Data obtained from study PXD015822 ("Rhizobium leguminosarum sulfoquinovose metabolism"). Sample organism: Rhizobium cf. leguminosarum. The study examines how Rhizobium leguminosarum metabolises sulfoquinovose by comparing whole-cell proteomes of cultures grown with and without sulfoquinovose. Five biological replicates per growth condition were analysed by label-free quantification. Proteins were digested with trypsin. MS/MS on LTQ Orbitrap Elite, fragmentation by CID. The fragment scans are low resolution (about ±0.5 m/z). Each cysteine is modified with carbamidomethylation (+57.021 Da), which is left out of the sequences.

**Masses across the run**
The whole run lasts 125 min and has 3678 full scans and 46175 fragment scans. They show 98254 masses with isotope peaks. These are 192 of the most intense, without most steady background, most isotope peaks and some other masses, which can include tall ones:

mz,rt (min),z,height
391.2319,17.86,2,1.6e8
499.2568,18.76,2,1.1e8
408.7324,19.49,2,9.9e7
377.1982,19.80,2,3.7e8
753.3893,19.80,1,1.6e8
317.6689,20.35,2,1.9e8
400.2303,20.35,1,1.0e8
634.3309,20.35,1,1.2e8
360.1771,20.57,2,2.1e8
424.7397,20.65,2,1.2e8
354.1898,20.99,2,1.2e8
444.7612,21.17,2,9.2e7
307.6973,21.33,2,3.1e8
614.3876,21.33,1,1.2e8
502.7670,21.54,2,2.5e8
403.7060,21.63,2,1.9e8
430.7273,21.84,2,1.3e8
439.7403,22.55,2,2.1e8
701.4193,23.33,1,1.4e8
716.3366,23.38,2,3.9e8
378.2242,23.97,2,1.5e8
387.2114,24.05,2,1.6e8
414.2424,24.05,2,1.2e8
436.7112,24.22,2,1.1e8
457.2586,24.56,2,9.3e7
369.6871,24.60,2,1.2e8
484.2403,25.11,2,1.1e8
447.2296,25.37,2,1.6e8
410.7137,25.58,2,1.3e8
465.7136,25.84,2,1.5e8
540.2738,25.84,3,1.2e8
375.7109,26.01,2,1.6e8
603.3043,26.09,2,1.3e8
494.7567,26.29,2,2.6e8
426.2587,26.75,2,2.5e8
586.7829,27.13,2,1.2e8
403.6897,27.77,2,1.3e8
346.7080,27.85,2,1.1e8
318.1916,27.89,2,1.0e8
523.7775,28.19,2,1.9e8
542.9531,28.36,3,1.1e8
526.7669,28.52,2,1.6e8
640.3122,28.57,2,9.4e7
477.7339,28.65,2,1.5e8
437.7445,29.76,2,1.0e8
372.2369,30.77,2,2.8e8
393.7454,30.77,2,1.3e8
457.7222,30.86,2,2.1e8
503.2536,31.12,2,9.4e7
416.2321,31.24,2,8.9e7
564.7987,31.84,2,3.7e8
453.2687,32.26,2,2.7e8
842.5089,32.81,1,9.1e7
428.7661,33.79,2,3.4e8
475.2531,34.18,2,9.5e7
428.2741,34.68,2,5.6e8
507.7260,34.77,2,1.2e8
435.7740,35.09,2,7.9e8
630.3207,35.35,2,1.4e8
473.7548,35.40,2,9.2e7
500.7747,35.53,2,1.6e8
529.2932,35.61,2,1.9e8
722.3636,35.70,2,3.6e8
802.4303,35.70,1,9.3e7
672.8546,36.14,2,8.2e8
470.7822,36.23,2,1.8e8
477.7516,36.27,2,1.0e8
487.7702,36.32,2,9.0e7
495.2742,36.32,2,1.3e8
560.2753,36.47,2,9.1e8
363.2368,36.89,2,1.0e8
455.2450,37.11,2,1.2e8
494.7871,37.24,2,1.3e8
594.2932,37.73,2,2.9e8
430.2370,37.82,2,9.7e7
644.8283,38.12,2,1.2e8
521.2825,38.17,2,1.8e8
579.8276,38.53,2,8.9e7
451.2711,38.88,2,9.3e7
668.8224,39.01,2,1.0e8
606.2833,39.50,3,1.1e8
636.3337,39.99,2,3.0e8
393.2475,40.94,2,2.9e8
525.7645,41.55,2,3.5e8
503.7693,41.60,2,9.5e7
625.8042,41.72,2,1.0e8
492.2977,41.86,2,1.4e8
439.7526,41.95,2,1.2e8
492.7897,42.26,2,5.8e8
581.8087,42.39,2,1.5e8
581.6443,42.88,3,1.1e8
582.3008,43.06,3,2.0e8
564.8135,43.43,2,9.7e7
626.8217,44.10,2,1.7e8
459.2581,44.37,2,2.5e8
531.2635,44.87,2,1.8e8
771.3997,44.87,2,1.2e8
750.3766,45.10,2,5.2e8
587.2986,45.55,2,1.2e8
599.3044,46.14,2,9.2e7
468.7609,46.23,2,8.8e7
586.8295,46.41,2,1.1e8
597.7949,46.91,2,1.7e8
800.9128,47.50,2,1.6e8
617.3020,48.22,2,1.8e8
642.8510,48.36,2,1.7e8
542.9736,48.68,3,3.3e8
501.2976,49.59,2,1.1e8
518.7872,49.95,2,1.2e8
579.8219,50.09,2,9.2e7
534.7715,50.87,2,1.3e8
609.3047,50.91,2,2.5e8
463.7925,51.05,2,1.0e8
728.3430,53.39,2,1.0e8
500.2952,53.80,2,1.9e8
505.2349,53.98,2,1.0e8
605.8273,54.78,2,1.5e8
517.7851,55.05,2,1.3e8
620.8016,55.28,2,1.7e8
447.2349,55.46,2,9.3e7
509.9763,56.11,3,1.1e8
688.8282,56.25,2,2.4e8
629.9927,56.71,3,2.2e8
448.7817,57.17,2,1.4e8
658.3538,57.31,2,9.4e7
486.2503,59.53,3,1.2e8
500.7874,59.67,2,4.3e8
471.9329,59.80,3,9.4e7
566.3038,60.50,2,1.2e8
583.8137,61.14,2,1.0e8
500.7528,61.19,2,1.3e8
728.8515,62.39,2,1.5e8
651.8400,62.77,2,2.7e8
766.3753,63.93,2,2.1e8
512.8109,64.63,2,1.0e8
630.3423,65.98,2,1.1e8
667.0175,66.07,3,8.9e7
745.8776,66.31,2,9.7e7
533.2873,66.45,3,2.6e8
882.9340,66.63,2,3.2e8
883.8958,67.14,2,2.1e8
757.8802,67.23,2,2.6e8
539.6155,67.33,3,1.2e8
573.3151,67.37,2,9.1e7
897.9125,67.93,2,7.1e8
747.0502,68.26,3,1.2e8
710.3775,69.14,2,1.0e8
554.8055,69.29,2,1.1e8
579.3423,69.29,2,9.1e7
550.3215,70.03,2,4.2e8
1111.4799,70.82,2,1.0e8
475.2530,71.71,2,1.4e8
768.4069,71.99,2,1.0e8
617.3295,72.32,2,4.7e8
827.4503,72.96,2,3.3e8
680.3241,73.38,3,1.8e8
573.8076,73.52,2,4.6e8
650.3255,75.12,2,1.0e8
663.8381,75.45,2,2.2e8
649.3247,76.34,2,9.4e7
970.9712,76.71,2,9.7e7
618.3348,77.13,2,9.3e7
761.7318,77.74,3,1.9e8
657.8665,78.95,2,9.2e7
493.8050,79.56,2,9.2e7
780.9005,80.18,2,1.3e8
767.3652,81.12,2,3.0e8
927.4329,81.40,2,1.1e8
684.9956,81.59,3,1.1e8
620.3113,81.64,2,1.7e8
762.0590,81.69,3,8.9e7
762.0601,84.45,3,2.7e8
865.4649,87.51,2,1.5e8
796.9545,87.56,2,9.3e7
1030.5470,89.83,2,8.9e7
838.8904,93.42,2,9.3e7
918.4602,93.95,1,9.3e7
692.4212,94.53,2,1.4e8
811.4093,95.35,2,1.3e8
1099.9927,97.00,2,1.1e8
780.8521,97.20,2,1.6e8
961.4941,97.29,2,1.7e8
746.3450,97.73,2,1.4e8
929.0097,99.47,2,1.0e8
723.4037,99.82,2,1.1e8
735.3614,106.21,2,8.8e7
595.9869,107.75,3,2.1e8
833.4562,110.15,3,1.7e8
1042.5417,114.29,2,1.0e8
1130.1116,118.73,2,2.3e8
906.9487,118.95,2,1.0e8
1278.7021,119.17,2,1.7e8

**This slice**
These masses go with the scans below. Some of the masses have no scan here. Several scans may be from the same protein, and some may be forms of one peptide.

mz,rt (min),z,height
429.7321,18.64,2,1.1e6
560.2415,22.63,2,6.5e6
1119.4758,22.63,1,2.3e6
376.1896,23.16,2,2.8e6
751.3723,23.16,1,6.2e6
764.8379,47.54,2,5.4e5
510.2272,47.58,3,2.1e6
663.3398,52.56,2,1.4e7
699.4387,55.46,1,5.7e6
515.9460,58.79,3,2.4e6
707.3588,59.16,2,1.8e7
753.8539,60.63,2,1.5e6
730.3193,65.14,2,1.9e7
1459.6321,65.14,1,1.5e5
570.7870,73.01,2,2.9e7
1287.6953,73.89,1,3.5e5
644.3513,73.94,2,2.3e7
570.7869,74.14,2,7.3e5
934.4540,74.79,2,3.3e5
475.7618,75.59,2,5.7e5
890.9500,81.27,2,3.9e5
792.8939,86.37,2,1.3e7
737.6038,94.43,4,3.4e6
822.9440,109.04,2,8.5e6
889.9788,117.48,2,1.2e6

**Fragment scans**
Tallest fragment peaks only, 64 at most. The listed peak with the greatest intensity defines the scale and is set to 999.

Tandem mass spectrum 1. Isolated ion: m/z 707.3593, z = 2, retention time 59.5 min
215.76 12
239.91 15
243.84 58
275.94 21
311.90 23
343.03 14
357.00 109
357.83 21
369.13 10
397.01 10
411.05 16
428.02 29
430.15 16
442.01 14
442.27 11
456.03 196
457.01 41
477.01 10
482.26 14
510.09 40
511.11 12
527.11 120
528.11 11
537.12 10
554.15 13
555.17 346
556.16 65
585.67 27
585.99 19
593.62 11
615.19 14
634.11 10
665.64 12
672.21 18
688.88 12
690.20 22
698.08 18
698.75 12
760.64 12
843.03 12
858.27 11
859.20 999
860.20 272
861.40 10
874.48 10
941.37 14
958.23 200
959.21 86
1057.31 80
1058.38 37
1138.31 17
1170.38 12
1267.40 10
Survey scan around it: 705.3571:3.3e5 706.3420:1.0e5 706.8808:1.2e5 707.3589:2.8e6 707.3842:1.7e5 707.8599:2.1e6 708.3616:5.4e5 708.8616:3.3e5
Candidate: GWLVVPQNEDTR (confidence 99%)
Source protein: Thymidylate kinase (ELH90_35460, A0A7M3DJD9, Rhizobium leguminosarum)
Assignments:
275.94 y2
859.20 y7
958.23 y8
1057.31 y9
585.67 y10++
243.84 b2
357.00 b3
456.03 b4
555.17 b5
428.02 a4
527.11 a5
357.83 b3 13C
457.01 b4 13C
556.16 b5 13C
860.20 y7 13C
959.21 y8 13C
1058.38 y9 13C

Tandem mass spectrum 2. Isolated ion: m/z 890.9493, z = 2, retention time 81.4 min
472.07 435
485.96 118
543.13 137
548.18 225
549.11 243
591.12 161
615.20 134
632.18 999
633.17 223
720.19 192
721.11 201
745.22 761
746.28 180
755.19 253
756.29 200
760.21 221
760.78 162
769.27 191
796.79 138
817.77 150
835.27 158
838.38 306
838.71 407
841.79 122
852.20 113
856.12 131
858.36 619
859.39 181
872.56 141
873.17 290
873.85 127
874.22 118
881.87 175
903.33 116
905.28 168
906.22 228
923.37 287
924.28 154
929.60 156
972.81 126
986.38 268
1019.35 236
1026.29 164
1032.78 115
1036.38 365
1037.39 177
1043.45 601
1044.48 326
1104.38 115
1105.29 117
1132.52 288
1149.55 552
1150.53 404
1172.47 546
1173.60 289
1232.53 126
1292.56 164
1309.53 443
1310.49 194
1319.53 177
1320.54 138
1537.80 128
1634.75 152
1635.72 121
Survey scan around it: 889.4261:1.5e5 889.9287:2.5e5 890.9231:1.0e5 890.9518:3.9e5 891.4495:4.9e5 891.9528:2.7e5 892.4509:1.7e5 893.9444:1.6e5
Candidate: VFNTFEGGAIICPDIK (confidence 99%)
Source protein: DegT/DnrJ/EryC1/StrS family aminotransferase (HLI17_12055, A0A7Y2R488, Rhizobium laguerreae)
Assignments:
472.07 y4
632.18 y5
745.22 y6
858.36 y7
986.38 y9
1043.45 y10
1172.47 y11
1319.53 y12
852.20 b8
923.37 b9
1036.38 b10
1149.55 b11
1309.53 b12
1634.75 b15
615.20 y5-NH3
591.12 b5-H2O
720.19 b6-H2O
721.11 b6-NH3
835.27 b8-NH3
905.28 b9-H2O
906.22 b9-NH3
1019.35 b10-NH3
1132.52 b11-NH3
1292.56 b12-NH3
881.87 precursor-H2O++
633.17 y5 13C
746.28 y6 13C
859.39 y7 13C
924.28 b9 13C
1037.39 b10 13C
1044.48 y10 13C
1150.53 b11 13C
1173.60 y11 13C
1310.49 b12 13C
1320.54 y12 13C
1635.72 b15 13C

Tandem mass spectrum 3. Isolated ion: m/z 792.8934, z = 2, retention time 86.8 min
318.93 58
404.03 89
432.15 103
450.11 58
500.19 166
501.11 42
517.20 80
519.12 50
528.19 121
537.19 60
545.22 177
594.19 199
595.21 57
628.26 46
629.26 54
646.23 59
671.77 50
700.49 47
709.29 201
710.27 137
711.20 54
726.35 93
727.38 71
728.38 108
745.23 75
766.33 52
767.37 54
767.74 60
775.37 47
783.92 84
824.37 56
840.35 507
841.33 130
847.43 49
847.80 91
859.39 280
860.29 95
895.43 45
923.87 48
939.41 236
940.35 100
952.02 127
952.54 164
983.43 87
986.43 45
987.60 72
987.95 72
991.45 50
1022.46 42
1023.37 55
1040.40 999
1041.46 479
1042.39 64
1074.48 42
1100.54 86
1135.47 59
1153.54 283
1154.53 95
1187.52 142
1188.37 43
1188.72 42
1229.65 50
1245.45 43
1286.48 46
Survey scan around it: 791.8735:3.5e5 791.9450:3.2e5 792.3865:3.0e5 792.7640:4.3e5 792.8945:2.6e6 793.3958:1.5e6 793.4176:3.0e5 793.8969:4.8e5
Candidate: FGNLITVMDGSQFR (confidence 99%)
Source protein: Thymidylate kinase (ELH90_35460, A0A7M3DJD9, Rhizobium leguminosarum)
Assignments:
450.11 y3
537.19 y4
594.19 y5
709.29 y6
840.35 y7
939.41 y8
1040.40 y9
1153.54 y10
432.15 b4
545.22 b5
646.23 b6
745.23 b7
991.45 b9
519.12 y4-H2O
1022.46 y9-H2O
1023.37 y9-NH3
528.19 b5-NH3
628.26 b6-H2O
629.26 b6-NH3
728.38 b7-NH3
859.39 b8-NH3
1245.45 b12-H2O
517.20 a5
783.92 precursor-H2O++
595.21 y5 13C
841.33 y7 13C
860.29 b8-NH3 13C
940.35 y8 13C
1041.46 y9 13C
1154.53 y10 13C

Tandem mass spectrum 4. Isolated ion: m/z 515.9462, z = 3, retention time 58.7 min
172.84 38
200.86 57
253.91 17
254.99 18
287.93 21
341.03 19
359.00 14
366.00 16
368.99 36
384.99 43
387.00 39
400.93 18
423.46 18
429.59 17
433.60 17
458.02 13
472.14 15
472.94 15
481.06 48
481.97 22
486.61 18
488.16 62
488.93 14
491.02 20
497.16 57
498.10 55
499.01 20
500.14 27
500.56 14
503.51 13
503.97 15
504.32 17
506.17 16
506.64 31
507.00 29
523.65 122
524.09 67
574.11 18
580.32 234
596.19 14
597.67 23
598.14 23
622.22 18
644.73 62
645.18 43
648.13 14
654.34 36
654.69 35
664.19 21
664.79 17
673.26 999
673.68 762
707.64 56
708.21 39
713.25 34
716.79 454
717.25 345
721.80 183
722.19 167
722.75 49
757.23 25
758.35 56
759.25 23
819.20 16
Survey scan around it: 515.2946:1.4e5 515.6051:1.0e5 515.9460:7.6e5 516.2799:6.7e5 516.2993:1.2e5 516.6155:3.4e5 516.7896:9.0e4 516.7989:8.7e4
Candidate: LSGELAEDAFKPLR (confidence 99%)
Source protein: Nitrite/sulfite reductase (ELI19_09180, A0ABD7PR88, Rhizobium leguminosarum)
Assignments:
287.93 y2
384.99 y3
488.16 y8++
523.65 y9++
580.32 y10++
644.73 y11++
673.26 y12++
716.79 y13++
200.86 b2
387.00 b4
500.14 b5
713.25 y6-H2O
368.99 b4-H2O
172.84 a2

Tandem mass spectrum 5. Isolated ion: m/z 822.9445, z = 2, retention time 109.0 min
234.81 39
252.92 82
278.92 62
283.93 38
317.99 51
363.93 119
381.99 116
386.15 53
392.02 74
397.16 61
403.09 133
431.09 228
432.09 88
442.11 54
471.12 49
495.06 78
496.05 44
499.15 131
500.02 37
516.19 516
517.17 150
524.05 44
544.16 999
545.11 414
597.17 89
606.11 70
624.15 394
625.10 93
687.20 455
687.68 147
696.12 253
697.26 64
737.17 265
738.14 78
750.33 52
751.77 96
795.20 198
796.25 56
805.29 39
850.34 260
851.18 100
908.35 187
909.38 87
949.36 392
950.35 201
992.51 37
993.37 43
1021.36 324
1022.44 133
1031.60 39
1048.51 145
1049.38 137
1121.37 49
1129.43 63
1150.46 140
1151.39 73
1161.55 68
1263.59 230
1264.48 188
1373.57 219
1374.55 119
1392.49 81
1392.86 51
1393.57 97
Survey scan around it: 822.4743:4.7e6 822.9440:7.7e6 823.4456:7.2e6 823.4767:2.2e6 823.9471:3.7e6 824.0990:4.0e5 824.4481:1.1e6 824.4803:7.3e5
Candidate: AAEPDLVVLLEIEPH (confidence 99%)
Source protein: Thymidylate kinase (ELH90_35460, A0A7M3DJD9, Rhizobium leguminosarum)
Assignments:
252.92 y2
381.99 y3
495.06 y4
624.15 y5
737.17 y6
850.34 y7
949.36 y8
1048.51 y9
1161.55 y10
1373.57 y12
687.20 y12++
751.77 y13++
597.17 b6
696.12 b7
795.20 b8
908.35 b9
1021.36 b10
1150.46 b11
1263.59 b12
1392.49 b13
363.93 y3-H2O
606.11 y5-H2O
993.37 a10
625.10 y5 13C
697.26 b7 13C
738.14 y6 13C
796.25 b8 13C
851.18 y7 13C
909.38 b9 13C
950.35 y8 13C
1022.44 b10 13C
1151.39 b11 13C
1264.48 b12 13C

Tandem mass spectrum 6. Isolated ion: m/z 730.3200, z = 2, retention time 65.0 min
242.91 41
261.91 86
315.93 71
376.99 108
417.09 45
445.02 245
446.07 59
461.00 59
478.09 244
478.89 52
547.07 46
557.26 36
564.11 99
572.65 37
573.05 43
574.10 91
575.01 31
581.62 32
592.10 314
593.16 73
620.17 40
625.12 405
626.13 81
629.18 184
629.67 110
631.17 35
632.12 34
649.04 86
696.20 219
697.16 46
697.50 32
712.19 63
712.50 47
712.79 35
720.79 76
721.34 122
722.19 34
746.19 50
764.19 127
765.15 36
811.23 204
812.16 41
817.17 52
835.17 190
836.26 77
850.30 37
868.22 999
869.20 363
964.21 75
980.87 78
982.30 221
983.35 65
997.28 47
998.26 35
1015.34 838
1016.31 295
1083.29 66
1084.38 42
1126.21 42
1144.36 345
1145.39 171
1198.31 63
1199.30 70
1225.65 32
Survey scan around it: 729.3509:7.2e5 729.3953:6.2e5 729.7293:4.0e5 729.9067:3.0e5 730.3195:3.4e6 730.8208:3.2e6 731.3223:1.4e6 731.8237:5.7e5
Candidate: SDIEFGDAFTDSR (confidence 99%)
Source protein: Thymidylate kinase (ELH90_35460, A0A7M3DJD9, Rhizobium leguminosarum)
Assignments:
261.91 y2
376.99 y3
478.09 y4
625.12 y5
696.20 y6
811.23 y7
868.22 y8
1015.34 y9
1144.36 y10
572.65 y10++
629.18 y11++
315.93 b3
445.02 b4
592.10 b5
649.04 b6
764.19 b7
835.17 b8
982.30 b9
1083.29 b10
1198.31 b11
461.00 y4-NH3
850.30 y8-H2O
997.28 y9-H2O
574.10 b5-H2O
631.17 b6-H2O
746.19 b7-H2O
817.17 b8-H2O
964.21 b9-H2O
417.09 a4
564.11 a5
721.34 precursor-H2O++
446.07 b4 13C
478.89 y4 13C
575.01 b5-H2O 13C
593.16 b5 13C
626.13 y5 13C
697.16 y6 13C
765.15 b7 13C
812.16 y7 13C
836.26 b8 13C
869.20 y8 13C
983.35 b9 13C
1016.31 y9 13C
1084.38 b10 13C
1145.39 y10 13C

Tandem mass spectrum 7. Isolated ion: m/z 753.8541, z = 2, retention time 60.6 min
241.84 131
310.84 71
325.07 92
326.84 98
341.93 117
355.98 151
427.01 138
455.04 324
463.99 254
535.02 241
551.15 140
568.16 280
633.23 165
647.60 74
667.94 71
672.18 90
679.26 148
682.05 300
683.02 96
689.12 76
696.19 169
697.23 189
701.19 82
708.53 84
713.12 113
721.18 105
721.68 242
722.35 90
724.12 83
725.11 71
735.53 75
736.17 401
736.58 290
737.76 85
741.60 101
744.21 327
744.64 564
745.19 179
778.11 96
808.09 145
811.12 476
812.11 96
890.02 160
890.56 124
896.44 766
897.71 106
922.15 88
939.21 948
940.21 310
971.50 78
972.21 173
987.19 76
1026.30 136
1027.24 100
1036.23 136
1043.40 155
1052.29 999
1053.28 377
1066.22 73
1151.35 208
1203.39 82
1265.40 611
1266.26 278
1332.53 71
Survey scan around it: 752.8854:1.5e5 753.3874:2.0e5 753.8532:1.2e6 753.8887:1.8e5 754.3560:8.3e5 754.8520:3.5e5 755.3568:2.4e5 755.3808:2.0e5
Candidate: IQNVLQEM(ox)ACER (confidence 99%)
Source protein: Thymidylate kinase (ELH90_35460, A0A7M3DJD9, Rhizobium leguminosarum)
Assignments:
463.99 y3
535.02 y4
682.05 y5
811.12 y6
939.21 y7
1052.29 y8
1151.35 y9
1265.40 y10
633.23 y10++
697.23 y11++
241.84 b2
355.98 b3
455.04 b4
568.16 b5
696.19 b6
972.21 b8
1043.40 b9
1203.39 b10
1332.53 b11
922.15 y7-NH3
551.15 b5-NH3
679.26 b6-NH3
1026.30 b9-NH3
427.01 a4
744.64 precursor-H2O++
683.02 y5 13C
812.11 y6 13C
940.21 y7 13C
1027.24 b9-NH3 13C
1053.28 y8 13C
1266.26 y10 13C

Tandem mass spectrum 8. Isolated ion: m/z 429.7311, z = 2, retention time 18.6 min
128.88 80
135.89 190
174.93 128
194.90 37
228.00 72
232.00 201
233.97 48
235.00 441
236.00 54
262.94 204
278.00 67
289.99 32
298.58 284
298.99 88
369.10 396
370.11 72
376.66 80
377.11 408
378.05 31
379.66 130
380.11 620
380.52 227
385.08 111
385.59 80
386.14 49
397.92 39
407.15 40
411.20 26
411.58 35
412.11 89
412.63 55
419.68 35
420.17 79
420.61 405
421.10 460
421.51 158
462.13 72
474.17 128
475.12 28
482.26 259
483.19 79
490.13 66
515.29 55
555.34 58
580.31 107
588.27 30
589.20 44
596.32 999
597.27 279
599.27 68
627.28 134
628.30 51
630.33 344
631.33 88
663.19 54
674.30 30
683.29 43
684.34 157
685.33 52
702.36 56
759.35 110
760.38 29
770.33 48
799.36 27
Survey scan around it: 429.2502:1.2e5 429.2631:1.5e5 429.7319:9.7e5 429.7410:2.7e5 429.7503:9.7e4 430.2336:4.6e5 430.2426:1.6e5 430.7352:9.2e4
Candidate: VYNLHGR (confidence 99%)
Source protein: Nitrite/sulfite reductase (ELI19_09180, A0ABD7PR88, Rhizobium leguminosarum)
Assignments:
174.93 y1
232.00 y2
369.10 y3
482.26 y4
596.32 y5
298.58 y5++
759.35 y6
380.11 y6++
262.94 b2
377.11 b3
490.13 b4
627.28 b5
684.34 b6
235.00 a2
599.27 a5
421.10 precursor-H2O++
135.89 imm. Y
370.11 y3 13C
378.05 b3 13C
483.19 y4 13C
597.27 y5 13C
628.30 b5 13C
685.33 b6 13C
760.38 y6 13C

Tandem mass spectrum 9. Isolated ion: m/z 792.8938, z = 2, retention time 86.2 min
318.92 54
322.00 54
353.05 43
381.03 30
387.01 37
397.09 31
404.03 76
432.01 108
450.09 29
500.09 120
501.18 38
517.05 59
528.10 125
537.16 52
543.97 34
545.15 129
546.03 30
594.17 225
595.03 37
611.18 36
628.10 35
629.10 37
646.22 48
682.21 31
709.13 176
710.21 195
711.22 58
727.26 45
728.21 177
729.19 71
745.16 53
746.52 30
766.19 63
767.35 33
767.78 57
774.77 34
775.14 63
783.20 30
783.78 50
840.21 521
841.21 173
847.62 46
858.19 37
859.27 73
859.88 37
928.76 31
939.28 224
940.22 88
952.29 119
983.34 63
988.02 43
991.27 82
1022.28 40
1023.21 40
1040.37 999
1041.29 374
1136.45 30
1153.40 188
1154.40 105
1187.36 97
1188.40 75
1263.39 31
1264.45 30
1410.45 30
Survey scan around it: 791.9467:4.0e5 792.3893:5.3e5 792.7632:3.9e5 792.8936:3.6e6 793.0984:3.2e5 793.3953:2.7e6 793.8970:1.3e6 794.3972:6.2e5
Same precursor as scan 3. The peaks in common include scan 3's y3, y4, y5, y6, y7, y8, y9 and y10.
Candidate: FGNLITVMDGSQFR (confidence 99%)
Source protein: Thymidylate kinase (ELH90_35460, A0A7M3DJD9, Rhizobium leguminosarum)
Assignments:
322.00 y2
450.09 y3
537.16 y4
594.17 y5
709.13 y6
840.21 y7
939.28 y8
1040.37 y9
1153.40 y10
318.92 b3
432.01 b4
545.15 b5
646.22 b6
745.16 b7
991.27 b9
1263.39 b12
1410.45 b13
1022.28 y9-H2O
1136.45 y10-NH3
710.21 y13-H2O++
528.10 b5-NH3
628.10 b6-H2O
629.10 b6-NH3
727.26 b7-H2O
728.21 b7-NH3
859.27 b8-NH3
404.03 a4
783.78 precursor-H2O++
546.03 b5 13C
595.03 y5 13C
729.19 b7-NH3 13C
841.21 y7 13C
940.22 y8 13C
1041.29 y9 13C
1154.40 y10 13C
1264.45 b12 13C

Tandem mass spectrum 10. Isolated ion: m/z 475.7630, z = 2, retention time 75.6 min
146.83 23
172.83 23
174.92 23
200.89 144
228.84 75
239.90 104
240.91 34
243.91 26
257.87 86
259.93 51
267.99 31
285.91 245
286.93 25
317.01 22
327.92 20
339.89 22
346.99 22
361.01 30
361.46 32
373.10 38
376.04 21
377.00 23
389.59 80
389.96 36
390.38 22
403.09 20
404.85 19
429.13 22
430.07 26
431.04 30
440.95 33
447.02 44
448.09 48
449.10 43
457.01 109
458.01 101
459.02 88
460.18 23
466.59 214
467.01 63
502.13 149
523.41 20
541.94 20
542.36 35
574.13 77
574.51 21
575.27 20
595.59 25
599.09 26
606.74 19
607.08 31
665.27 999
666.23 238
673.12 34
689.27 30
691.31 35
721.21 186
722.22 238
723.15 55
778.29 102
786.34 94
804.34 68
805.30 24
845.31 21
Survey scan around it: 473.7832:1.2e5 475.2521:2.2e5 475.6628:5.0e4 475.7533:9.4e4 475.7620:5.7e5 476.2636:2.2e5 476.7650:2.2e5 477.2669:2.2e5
Candidate: DGLYELLK (confidence 99%)
Source protein: DegT/DnrJ/EryC1/StrS family aminotransferase (HLI17_12055, A0A7Y2R488, Rhizobium laguerreae)
Assignments:
146.83 y1
259.93 y2
373.10 y3
502.13 y4
665.27 y5
778.29 y6
172.83 b2
285.91 b3
691.31 b6
804.34 b7
267.99 b3-H2O
431.04 b4-H2O
673.12 b6-H2O
786.34 b7-H2O
257.87 a3
466.59 precursor-H2O++
666.23 y5 13C
805.30 b7 13C

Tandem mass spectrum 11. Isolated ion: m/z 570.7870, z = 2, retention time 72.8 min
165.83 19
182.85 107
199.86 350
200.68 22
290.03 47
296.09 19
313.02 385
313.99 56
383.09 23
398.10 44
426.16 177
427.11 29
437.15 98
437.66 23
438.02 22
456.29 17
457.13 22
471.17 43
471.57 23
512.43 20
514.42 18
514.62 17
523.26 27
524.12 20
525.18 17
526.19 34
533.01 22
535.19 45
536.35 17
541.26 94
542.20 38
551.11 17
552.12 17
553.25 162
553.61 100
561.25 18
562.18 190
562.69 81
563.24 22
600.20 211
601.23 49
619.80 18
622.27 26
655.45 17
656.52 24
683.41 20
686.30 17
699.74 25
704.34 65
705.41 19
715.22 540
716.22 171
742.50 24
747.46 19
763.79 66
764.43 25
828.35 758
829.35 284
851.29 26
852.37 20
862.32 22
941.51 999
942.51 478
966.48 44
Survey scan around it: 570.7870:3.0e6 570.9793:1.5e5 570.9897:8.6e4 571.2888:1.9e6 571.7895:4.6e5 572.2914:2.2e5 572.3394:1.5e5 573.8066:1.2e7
Candidate: AQLLDYFDR (confidence 99%)
Source protein: Thymidylate kinase (ELH90_35460, A0A7M3DJD9, Rhizobium leguminosarum)
Assignments:
290.03 y2
437.15 y3
600.20 y4
715.22 y5
828.35 y6
941.51 y7
471.17 y7++
535.19 y8++
199.86 b2
313.02 b3
426.16 b4
541.26 b5
704.34 b6
851.29 b7
966.48 b8
296.09 b3-NH3
523.26 b5-H2O
686.30 b6-H2O
562.69 precursor-NH3++
427.11 b4 13C
542.20 b5 13C
601.23 y4 13C
705.41 b6 13C
716.22 y5 13C
829.35 y6 13C
942.51 y7 13C

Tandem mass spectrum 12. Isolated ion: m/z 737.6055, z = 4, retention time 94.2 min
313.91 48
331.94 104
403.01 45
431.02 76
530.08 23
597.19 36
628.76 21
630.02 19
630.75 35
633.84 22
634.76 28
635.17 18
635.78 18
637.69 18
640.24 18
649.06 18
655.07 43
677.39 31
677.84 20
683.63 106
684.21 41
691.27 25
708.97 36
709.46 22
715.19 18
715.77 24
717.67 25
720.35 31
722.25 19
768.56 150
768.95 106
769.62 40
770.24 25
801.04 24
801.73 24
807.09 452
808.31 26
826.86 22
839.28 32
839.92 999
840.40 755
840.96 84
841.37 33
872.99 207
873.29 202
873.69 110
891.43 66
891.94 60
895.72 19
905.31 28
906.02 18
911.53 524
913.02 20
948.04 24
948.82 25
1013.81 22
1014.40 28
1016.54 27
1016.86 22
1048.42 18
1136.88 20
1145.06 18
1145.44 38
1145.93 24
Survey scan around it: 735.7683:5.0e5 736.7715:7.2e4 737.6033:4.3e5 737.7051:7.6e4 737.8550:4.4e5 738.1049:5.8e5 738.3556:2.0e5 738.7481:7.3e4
Candidate: DTDVVDCILQHIAAQHDVEEYHLAR (confidence 99%)
Source protein: Thymidylate kinase (ELH90_35460, A0A7M3DJD9, Rhizobium leguminosarum)
Assignments:
1016.54 y8
768.56 y19+++
807.09 y20+++
839.92 y21+++
872.99 y22+++
911.53 y23+++
331.94 b3
840.40 b15++

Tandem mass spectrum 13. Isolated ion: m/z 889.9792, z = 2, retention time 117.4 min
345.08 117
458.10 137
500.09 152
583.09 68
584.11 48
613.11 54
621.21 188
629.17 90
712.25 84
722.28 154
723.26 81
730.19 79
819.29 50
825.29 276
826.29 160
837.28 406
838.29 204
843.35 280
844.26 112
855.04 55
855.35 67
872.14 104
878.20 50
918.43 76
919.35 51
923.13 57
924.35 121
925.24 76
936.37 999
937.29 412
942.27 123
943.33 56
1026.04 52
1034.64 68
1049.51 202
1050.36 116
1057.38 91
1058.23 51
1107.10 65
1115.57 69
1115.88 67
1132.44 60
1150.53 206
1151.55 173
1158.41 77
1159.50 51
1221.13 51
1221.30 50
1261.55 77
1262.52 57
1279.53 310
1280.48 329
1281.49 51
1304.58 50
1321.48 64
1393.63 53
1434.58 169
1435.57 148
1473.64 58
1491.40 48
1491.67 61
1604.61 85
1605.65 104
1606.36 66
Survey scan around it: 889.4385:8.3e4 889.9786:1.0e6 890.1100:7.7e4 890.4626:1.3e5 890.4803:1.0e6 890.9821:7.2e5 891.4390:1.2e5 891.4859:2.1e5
Candidate: VTDAIETIVDTYLGLR (confidence 99%)
Source protein: Nitrite/sulfite reductase (ELI19_09180, A0ABD7PR88, Rhizobium leguminosarum)
Assignments:
345.08 y3
458.10 y4
621.21 y5
722.28 y6
837.28 y7
936.37 y8
1049.51 y9
1150.53 y10
1279.53 y11
500.09 b5
629.17 b6
730.19 b7
843.35 b8
942.27 b9
1057.38 b10
1158.41 b11
1321.48 b12
1434.58 b13
1491.67 b14
1604.61 b15
819.29 y7-H2O
918.43 y8-H2O
1132.44 y10-H2O
1261.55 y11-H2O
712.25 b7-H2O
825.29 b8-H2O
924.35 b9-H2O
1473.64 b14-H2O
723.26 y6 13C
826.29 b8-H2O 13C
838.29 y7 13C
844.26 b8 13C
925.24 b9-H2O 13C
937.29 y8 13C
943.33 b9 13C
1050.36 y9 13C
1058.23 b10 13C
1151.55 y10 13C
1159.50 b11 13C
1435.57 b13 13C
1605.65 b15 13C

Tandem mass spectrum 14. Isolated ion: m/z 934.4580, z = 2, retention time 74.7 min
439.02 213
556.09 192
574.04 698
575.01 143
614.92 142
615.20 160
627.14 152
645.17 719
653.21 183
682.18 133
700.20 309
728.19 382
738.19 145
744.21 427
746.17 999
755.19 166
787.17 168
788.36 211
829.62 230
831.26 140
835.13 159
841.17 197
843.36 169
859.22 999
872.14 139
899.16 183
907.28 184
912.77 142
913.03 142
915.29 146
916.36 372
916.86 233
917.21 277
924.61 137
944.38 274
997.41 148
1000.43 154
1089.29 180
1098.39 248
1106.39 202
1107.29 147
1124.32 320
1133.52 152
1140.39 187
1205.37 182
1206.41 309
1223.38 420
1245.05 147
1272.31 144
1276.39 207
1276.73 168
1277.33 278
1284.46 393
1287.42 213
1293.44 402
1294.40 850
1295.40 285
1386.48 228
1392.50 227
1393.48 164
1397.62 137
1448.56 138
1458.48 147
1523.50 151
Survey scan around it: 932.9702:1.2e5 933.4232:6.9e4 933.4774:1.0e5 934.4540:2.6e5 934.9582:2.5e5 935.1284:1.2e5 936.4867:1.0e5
Candidate: NFGYVDEVTVVAPGTN(deam)GK (confidence 75%) or anything else (confidence 25%)
Source protein: DegT/DnrJ/EryC1/StrS family aminotransferase (HLI17_12055, A0A7Y2R488, Rhizobium laguerreae), if the peptide is right
Assignments:
574.04 y6
645.17 y7
744.21 y8
843.36 y9
944.38 y10
1287.42 y13
1386.48 y14
1124.32 b10
1223.38 b11
1294.40 b12
1448.56 b14
556.09 y6-H2O
627.14 y7-H2O
907.28 b8-NH3
1106.39 b10-H2O
1205.37 b11-H2O
1206.41 b11-NH3
1276.39 b12-H2O
1277.33 b12-NH3
575.01 y6 13C
1295.40 b12 13C

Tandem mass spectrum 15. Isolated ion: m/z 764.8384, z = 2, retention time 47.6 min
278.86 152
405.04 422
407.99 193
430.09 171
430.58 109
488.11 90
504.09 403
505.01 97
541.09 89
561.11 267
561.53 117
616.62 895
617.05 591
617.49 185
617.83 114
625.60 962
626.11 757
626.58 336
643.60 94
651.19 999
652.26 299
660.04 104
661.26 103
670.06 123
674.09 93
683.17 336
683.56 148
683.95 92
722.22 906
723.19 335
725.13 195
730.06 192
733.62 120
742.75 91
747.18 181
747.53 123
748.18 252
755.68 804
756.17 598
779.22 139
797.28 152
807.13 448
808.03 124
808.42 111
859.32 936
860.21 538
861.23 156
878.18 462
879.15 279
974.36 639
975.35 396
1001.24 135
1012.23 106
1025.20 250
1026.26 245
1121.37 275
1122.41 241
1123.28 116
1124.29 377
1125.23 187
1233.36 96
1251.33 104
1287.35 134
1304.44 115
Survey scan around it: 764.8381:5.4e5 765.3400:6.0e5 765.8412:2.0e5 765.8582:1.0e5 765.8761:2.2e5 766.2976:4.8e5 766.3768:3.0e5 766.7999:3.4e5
Candidate: YDEFDHAFVTER (confidence 99%)
Source protein: Nitrite/sulfite reductase (ELI19_09180, A0ABD7PR88, Rhizobium leguminosarum)
Assignments:
405.04 y3
504.09 y4
651.19 y5
722.22 y6
859.32 y7
430.09 y7++
974.36 y8
1121.37 y9
561.11 y9++
625.60 y10++
683.17 y11++
278.86 b2
407.99 b3
670.06 b5
807.13 b6
878.18 b7
1025.20 b8
1124.29 b9
1233.36 y10-NH3
755.68 precursor-H2O++
505.01 y4 13C
652.26 y5 13C
723.19 y6 13C
808.03 b6 13C
860.21 y7 13C
879.15 b7 13C
975.35 y8 13C
1122.41 y9 13C
1125.23 b9 13C

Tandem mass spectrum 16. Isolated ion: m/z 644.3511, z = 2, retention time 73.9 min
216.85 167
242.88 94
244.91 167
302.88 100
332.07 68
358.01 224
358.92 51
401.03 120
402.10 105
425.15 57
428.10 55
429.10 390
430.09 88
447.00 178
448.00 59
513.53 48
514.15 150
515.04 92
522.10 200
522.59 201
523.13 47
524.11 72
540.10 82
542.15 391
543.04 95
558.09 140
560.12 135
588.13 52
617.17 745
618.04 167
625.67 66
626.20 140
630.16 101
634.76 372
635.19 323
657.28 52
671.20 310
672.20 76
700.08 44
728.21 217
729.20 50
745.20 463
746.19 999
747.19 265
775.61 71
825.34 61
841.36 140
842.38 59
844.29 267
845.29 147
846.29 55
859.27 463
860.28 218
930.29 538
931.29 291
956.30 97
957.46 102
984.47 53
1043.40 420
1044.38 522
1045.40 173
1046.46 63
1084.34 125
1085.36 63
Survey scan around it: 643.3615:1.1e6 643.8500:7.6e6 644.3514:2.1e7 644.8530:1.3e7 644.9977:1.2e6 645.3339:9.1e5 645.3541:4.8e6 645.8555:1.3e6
Candidate: MLIAIEGIDGAGK (confidence 99%)
Source protein: Thymidylate kinase (ELH90_35460, A0A7M3DJD9, Rhizobium leguminosarum)
Assignments:
332.07 y4
447.00 y5
560.12 y6
617.17 y7
746.19 y8
859.27 y9
930.29 y10
1043.40 y11
522.59 y11++
244.91 b2
358.01 b3
429.10 b4
542.15 b5
671.20 b6
728.21 b7
841.36 b8
956.30 b9
1084.34 b11
524.11 b5-H2O
216.85 a2
401.03 a4
514.15 a5
635.19 precursor-H2O++
358.92 b3 13C
430.09 b4 13C
448.00 y5 13C
543.04 b5 13C
618.04 y7 13C
672.20 b6 13C
747.19 y8 13C
842.38 b8 13C
860.28 y9 13C
931.29 y10 13C
1085.36 b11 13C

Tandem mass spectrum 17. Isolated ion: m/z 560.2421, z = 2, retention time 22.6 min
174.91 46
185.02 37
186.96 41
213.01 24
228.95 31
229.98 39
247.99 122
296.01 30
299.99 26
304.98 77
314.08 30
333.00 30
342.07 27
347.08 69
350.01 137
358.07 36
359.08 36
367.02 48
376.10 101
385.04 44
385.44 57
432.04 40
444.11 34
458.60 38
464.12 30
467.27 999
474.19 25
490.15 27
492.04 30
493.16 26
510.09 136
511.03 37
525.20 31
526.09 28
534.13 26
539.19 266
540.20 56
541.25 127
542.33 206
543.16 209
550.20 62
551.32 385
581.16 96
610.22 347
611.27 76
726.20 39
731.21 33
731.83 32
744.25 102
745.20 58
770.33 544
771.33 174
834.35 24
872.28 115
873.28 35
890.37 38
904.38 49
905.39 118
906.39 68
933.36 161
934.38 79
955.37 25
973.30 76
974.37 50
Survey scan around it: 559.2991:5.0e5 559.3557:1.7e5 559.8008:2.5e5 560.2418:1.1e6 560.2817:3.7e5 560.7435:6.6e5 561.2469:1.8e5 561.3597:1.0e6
Candidate: DAYCAYQTK (confidence 99%)
Source protein: Thymidylate kinase (ELH90_35460, A0A7M3DJD9, Rhizobium leguminosarum)
Assignments:
247.99 y2
376.10 y3
539.19 y4
610.22 y5
770.33 y6
933.36 y7
467.27 y7++
186.96 b2
350.01 b3
510.09 b4
581.16 b5
744.25 b6
872.28 b7
973.30 b8
359.08 y3-NH3
492.04 b4-H2O
726.20 b6-H2O
955.37 b8-H2O
551.32 precursor-H2O++
511.03 b4 13C
540.20 y4 13C
611.27 y5 13C
745.20 b6 13C
771.33 y6 13C
873.28 b7 13C
934.38 y7 13C
974.37 b8 13C

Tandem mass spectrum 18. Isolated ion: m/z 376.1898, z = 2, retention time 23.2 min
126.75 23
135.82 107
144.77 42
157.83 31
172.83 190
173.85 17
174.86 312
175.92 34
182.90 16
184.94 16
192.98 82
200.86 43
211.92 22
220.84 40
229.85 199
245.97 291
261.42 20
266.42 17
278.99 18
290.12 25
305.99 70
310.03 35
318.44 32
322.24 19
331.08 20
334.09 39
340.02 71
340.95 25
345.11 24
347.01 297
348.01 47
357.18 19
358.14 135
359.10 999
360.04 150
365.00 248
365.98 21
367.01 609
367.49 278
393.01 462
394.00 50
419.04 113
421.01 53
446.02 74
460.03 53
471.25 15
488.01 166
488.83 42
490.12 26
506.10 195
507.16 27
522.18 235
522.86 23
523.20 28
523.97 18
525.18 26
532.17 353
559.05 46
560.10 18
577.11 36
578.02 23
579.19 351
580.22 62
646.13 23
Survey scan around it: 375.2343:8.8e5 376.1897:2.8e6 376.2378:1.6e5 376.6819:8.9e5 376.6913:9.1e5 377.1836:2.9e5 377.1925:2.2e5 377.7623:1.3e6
Candidate: DGGYLAR (confidence 99%)
Source protein: Thymidylate kinase (ELH90_35460, A0A7M3DJD9, Rhizobium leguminosarum)
Assignments:
174.86 y1
245.97 y2
359.10 y3
522.18 y4
579.19 y5
172.83 b2
229.85 b3
393.01 b4
506.10 b5
577.11 b6
211.92 b3-H2O
488.01 b5-H2O
559.05 b6-H2O
365.00 a4
367.01 precursor-H2O++
135.82 imm. Y
360.04 y3 13C
394.00 b4 13C
488.83 b5-H2O 13C
507.16 b5 13C
560.10 b6-H2O 13C
580.22 y5 13C

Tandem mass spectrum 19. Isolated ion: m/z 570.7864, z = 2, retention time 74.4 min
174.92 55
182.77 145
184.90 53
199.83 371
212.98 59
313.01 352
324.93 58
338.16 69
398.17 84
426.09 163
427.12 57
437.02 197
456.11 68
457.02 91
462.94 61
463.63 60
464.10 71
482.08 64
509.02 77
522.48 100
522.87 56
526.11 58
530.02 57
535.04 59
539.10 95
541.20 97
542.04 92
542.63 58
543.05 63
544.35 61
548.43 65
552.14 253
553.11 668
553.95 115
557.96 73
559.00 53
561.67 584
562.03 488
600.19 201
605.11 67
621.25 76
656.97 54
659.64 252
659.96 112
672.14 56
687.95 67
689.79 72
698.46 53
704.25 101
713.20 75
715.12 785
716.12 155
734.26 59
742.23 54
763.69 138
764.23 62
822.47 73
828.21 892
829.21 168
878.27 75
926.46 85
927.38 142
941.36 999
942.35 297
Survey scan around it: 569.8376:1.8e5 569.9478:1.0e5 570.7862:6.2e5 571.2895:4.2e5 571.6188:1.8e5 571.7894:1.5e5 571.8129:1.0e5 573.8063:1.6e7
The same precursor as scan 11, but 2 min later. Recurring here: scan 11's b4, b5, b6, y3, y4, y5, y6 and y7.
Candidate: AQLLDYFDR (confidence 99%)
Source protein: Thymidylate kinase (ELH90_35460, A0A7M3DJD9, Rhizobium leguminosarum)
Assignments:
174.92 y1
437.02 y3
600.19 y4
715.12 y5
828.21 y6
941.36 y7
199.83 b2
313.01 b3
426.09 b4
541.20 b5
704.25 b6
182.77 b2-NH3
561.67 precursor-H2O++
427.12 b4 13C
716.12 y5 13C
829.21 y6 13C
942.35 y7 13C

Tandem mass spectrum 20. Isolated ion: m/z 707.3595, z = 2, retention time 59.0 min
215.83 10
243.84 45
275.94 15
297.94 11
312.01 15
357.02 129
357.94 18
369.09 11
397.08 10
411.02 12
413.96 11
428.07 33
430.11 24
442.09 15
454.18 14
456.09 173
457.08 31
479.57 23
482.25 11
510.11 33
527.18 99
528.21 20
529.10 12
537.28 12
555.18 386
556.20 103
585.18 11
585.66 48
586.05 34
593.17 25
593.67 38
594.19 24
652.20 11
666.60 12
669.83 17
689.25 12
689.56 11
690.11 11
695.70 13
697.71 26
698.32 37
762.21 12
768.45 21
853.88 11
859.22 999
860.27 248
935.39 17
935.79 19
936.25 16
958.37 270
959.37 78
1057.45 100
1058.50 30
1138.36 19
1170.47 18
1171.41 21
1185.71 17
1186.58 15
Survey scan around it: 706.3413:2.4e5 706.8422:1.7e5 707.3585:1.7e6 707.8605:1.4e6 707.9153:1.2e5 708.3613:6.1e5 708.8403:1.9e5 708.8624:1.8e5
The same precursor as scan 1. The peaks in common include that scan's b2, b3, b4, b5, y7, y8, y9 and y10++.
Candidate: GWLVVPQNEDTR (confidence 99%)
Source protein: Thymidylate kinase (ELH90_35460, A0A7M3DJD9, Rhizobium leguminosarum)
Assignments:
859.22 y7
430.11 y7++
958.37 y8
479.57 y8++
1057.45 y9
585.66 y10++
243.84 b2
357.02 b3
456.09 b4
555.18 b5
428.07 a4
527.18 a5
698.32 precursor-H2O++
357.94 b3 13C
457.08 b4 13C
556.20 b5 13C
860.27 y7 13C
959.37 y8 13C
1058.50 y9 13C

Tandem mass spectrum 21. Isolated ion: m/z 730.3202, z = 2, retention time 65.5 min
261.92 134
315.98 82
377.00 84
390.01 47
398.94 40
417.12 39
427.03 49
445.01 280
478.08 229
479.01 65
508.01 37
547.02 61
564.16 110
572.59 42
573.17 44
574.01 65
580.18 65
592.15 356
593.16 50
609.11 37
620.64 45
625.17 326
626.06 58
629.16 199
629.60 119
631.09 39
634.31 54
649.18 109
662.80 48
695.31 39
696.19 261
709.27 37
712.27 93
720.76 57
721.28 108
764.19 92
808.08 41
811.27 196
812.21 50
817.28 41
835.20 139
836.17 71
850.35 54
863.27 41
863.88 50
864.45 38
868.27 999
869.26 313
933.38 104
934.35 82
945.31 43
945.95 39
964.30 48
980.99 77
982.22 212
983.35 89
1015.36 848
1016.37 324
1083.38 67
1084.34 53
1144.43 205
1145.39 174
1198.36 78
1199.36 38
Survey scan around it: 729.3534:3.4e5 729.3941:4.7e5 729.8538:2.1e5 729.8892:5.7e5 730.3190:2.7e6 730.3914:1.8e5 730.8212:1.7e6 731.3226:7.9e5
Same precursor as scan 6. Shared peaks include that scan's y4, y5, y6, y7, y8, y9, y10 and y11++.
Candidate: SDIEFGDAFTDSR (confidence 99%)
Source protein: Thymidylate kinase (ELH90_35460, A0A7M3DJD9, Rhizobium leguminosarum)
Assignments:
261.92 y2
377.00 y3
478.08 y4
625.17 y5
696.19 y6
811.27 y7
868.27 y8
1015.36 y9
1144.43 y10
629.16 y11++
315.98 b3
445.01 b4
592.15 b5
649.18 b6
764.19 b7
835.20 b8
982.22 b9
1083.38 b10
1198.36 b11
850.35 y8-H2O
427.03 b4-H2O
631.09 b6-H2O
817.28 b8-H2O
964.30 b9-H2O
417.12 a4
564.16 a5
721.28 precursor-H2O++
479.01 y4 13C
593.16 b5 13C
626.06 y5 13C
812.21 y7 13C
836.17 b8 13C
869.26 y8 13C
983.35 b9 13C
1016.37 y9 13C
1084.34 b10 13C
1145.39 y10 13C
1199.36 b11 13C

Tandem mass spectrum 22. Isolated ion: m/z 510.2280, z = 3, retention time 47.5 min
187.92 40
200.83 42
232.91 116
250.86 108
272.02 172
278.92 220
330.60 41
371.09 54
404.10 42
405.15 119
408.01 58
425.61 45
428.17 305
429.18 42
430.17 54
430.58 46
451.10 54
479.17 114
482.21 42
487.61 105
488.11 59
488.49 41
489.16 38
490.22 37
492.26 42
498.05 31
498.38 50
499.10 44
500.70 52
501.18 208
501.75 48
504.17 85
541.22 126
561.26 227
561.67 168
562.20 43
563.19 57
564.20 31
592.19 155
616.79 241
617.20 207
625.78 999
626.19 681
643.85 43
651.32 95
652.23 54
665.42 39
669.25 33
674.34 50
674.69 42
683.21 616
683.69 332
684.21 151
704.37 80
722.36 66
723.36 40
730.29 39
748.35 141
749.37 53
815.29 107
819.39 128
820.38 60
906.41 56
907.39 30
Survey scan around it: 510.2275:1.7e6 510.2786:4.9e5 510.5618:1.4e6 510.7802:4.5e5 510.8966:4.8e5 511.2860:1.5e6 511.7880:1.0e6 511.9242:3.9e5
Same neutral mass as scan 15, in a different charge state and at about the same time. Shared peaks include scan 15's y3, y4, y5, y6, y7++, y9++, y10++ and y11++.
Candidate: YDEFDHAFVTER (confidence 99%)
Source protein: Nitrite/sulfite reductase (ELI19_09180, A0ABD7PR88, Rhizobium leguminosarum)
Assignments:
405.15 y3
504.17 y4
651.32 y5
722.36 y6
430.17 y7++
487.61 y8++
561.26 y9++
625.78 y10++
683.21 y11++
278.92 b2
408.01 b3
404.10 b6++
616.79 y10-H2O++
723.36 y6 13C

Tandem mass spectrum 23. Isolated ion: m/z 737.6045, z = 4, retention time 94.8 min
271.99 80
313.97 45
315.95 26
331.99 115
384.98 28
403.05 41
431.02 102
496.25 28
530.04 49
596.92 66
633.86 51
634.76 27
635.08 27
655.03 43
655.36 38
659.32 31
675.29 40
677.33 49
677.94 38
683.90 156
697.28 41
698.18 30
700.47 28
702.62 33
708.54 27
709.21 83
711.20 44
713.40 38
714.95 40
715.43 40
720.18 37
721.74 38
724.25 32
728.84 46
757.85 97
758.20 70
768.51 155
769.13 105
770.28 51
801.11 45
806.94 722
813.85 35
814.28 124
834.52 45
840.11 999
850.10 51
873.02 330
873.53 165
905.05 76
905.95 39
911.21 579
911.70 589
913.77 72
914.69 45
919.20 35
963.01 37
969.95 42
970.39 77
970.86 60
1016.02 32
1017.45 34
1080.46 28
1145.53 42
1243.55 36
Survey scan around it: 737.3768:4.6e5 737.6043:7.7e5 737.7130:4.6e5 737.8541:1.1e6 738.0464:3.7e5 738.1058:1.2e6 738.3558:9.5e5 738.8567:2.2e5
Same precursor as scan 12. Shared peaks include scan 12's b3, y19+++, y20+++, y22+++ and y23+++.
Candidate: DTDVVDCILQHIAAQHDVEEYHLAR (confidence 99%)
Source protein: Thymidylate kinase (ELH90_35460, A0A7M3DJD9, Rhizobium leguminosarum)
Assignments:
496.25 y4
659.32 y5
768.51 y19+++
806.94 y20+++
873.02 y22+++
911.21 y23+++
331.99 b3
431.02 b4
1080.46 b19++
709.21 y18-H2O+++
757.85 b20-H2O+++
840.11 y21+++ or b15++

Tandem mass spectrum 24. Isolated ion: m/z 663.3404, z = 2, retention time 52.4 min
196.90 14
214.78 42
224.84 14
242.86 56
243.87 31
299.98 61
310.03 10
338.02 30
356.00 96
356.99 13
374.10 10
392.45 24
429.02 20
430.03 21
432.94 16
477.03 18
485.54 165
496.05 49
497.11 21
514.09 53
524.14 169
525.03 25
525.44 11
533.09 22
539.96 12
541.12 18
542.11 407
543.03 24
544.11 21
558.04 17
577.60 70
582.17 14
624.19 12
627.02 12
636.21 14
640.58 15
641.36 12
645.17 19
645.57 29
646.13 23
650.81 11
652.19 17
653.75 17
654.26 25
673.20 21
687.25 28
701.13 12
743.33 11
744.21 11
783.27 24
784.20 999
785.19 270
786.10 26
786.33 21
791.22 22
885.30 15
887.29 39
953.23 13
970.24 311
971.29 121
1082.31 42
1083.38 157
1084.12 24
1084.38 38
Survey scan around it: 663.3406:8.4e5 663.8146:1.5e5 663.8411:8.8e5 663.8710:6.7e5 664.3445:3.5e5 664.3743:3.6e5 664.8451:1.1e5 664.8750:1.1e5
Candidate: EIIWPEQGEPK (confidence 99%)
Source protein: Thymidylate kinase (ELH90_35460, A0A7M3DJD9, Rhizobium leguminosarum)
Assignments:
430.03 y4
687.25 y6
784.20 y7
392.45 y7++
970.24 y8
485.54 y8++
1083.38 y9
242.86 b2
356.00 b3
542.11 b4
1082.31 b9
338.02 b3-H2O
524.14 b4-H2O
514.09 a4
654.26 precursor-H2O++
356.99 b3 13C
525.03 b4-H2O 13C
543.03 b4 13C
785.19 y7 13C
971.29 y8 13C

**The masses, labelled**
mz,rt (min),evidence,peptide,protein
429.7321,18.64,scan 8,VYNLHGR,Nitrite/sulfite reductase (A0ABD7PR88)
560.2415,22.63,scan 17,DAYCAYQTK,Thymidylate kinase (A0A7M3DJD9)
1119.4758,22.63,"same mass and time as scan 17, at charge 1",DAYCAYQTK,Thymidylate kinase (A0A7M3DJD9)
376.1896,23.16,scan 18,DGGYLAR,Thymidylate kinase (A0A7M3DJD9)
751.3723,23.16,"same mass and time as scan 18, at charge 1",DGGYLAR,Thymidylate kinase (A0A7M3DJD9)
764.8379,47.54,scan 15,YDEFDHAFVTER,Nitrite/sulfite reductase (A0ABD7PR88)
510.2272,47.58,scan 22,YDEFDHAFVTER,Nitrite/sulfite reductase (A0ABD7PR88)
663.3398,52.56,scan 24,EIIWPEQGEPK,Thymidylate kinase (A0A7M3DJD9)
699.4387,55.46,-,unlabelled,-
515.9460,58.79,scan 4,LSGELAEDAFKPLR,Nitrite/sulfite reductase (A0ABD7PR88)
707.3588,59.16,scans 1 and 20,GWLVVPQNEDTR,Thymidylate kinase (A0A7M3DJD9)
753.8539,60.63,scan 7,IQNVLQEM(ox)ACER,Thymidylate kinase (A0A7M3DJD9)
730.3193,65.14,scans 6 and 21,SDIEFGDAFTDSR,Thymidylate kinase (A0A7M3DJD9)
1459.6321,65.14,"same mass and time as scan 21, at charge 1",SDIEFGDAFTDSR,Thymidylate kinase (A0A7M3DJD9)
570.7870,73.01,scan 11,AQLLDYFDR,Thymidylate kinase (A0A7M3DJD9)
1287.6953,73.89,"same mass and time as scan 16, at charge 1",MLIAIEGIDGAGK,Thymidylate kinase (A0A7M3DJD9)
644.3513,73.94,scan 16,MLIAIEGIDGAGK,Thymidylate kinase (A0A7M3DJD9)
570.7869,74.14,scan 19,AQLLDYFDR,Thymidylate kinase (A0A7M3DJD9)
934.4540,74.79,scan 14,NFGYVDEVTVVAPGTN(deam)GK (uncertain),"DegT/DnrJ/EryC1/StrS family aminotransferase (A0A7Y2R488), if the peptide is right"
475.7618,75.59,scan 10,DGLYELLK,DegT/DnrJ/EryC1/StrS family aminotransferase (A0A7Y2R488)
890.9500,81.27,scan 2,VFNTFEGGAIICPDIK,DegT/DnrJ/EryC1/StrS family aminotransferase (A0A7Y2R488)
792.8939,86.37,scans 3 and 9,FGNLITVMDGSQFR,Thymidylate kinase (A0A7M3DJD9)
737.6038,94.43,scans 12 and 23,DTDVVDCILQHIAAQHDVEEYHLAR,Thymidylate kinase (A0A7M3DJD9)
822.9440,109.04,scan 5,AAEPDLVVLLEIEPH,Thymidylate kinase (A0A7M3DJD9)
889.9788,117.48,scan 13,VTDAIETIVDTYLGLR,Nitrite/sulfite reductase (A0ABD7PR88)

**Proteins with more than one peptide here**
- Scans 1, 3, 5, 6, 7, 9, 11, 12, 16, 17, 18, 19, 20, 21, 23 and 24: 11 peptides of Thymidylate kinase (ELH90_35460, A0A7M3DJD9, Rhizobium leguminosarum). These scans cover residues 1-13, 26-32, 37-49, 55-65, 95-108, 122-145 and 171-228 of its 234 residues.
- Scans 2 and 10: 2 peptides of DegT/DnrJ/EryC1/StrS family aminotransferase (HLI17_12055, A0A7Y2R488, Rhizobium laguerreae). These scans cover residues 186-201 and 297-304 of its 369 residues. Scan 14 may belong here too.
- Scans 4, 8, 13, 15 and 22: 4 peptides of Nitrite/sulfite reductase (ELI19_09180, A0ABD7PR88, Rhizobium leguminosarum). These scans cover residues 4-15, 27-40, 236-242 and 510-525 of its 556 residues.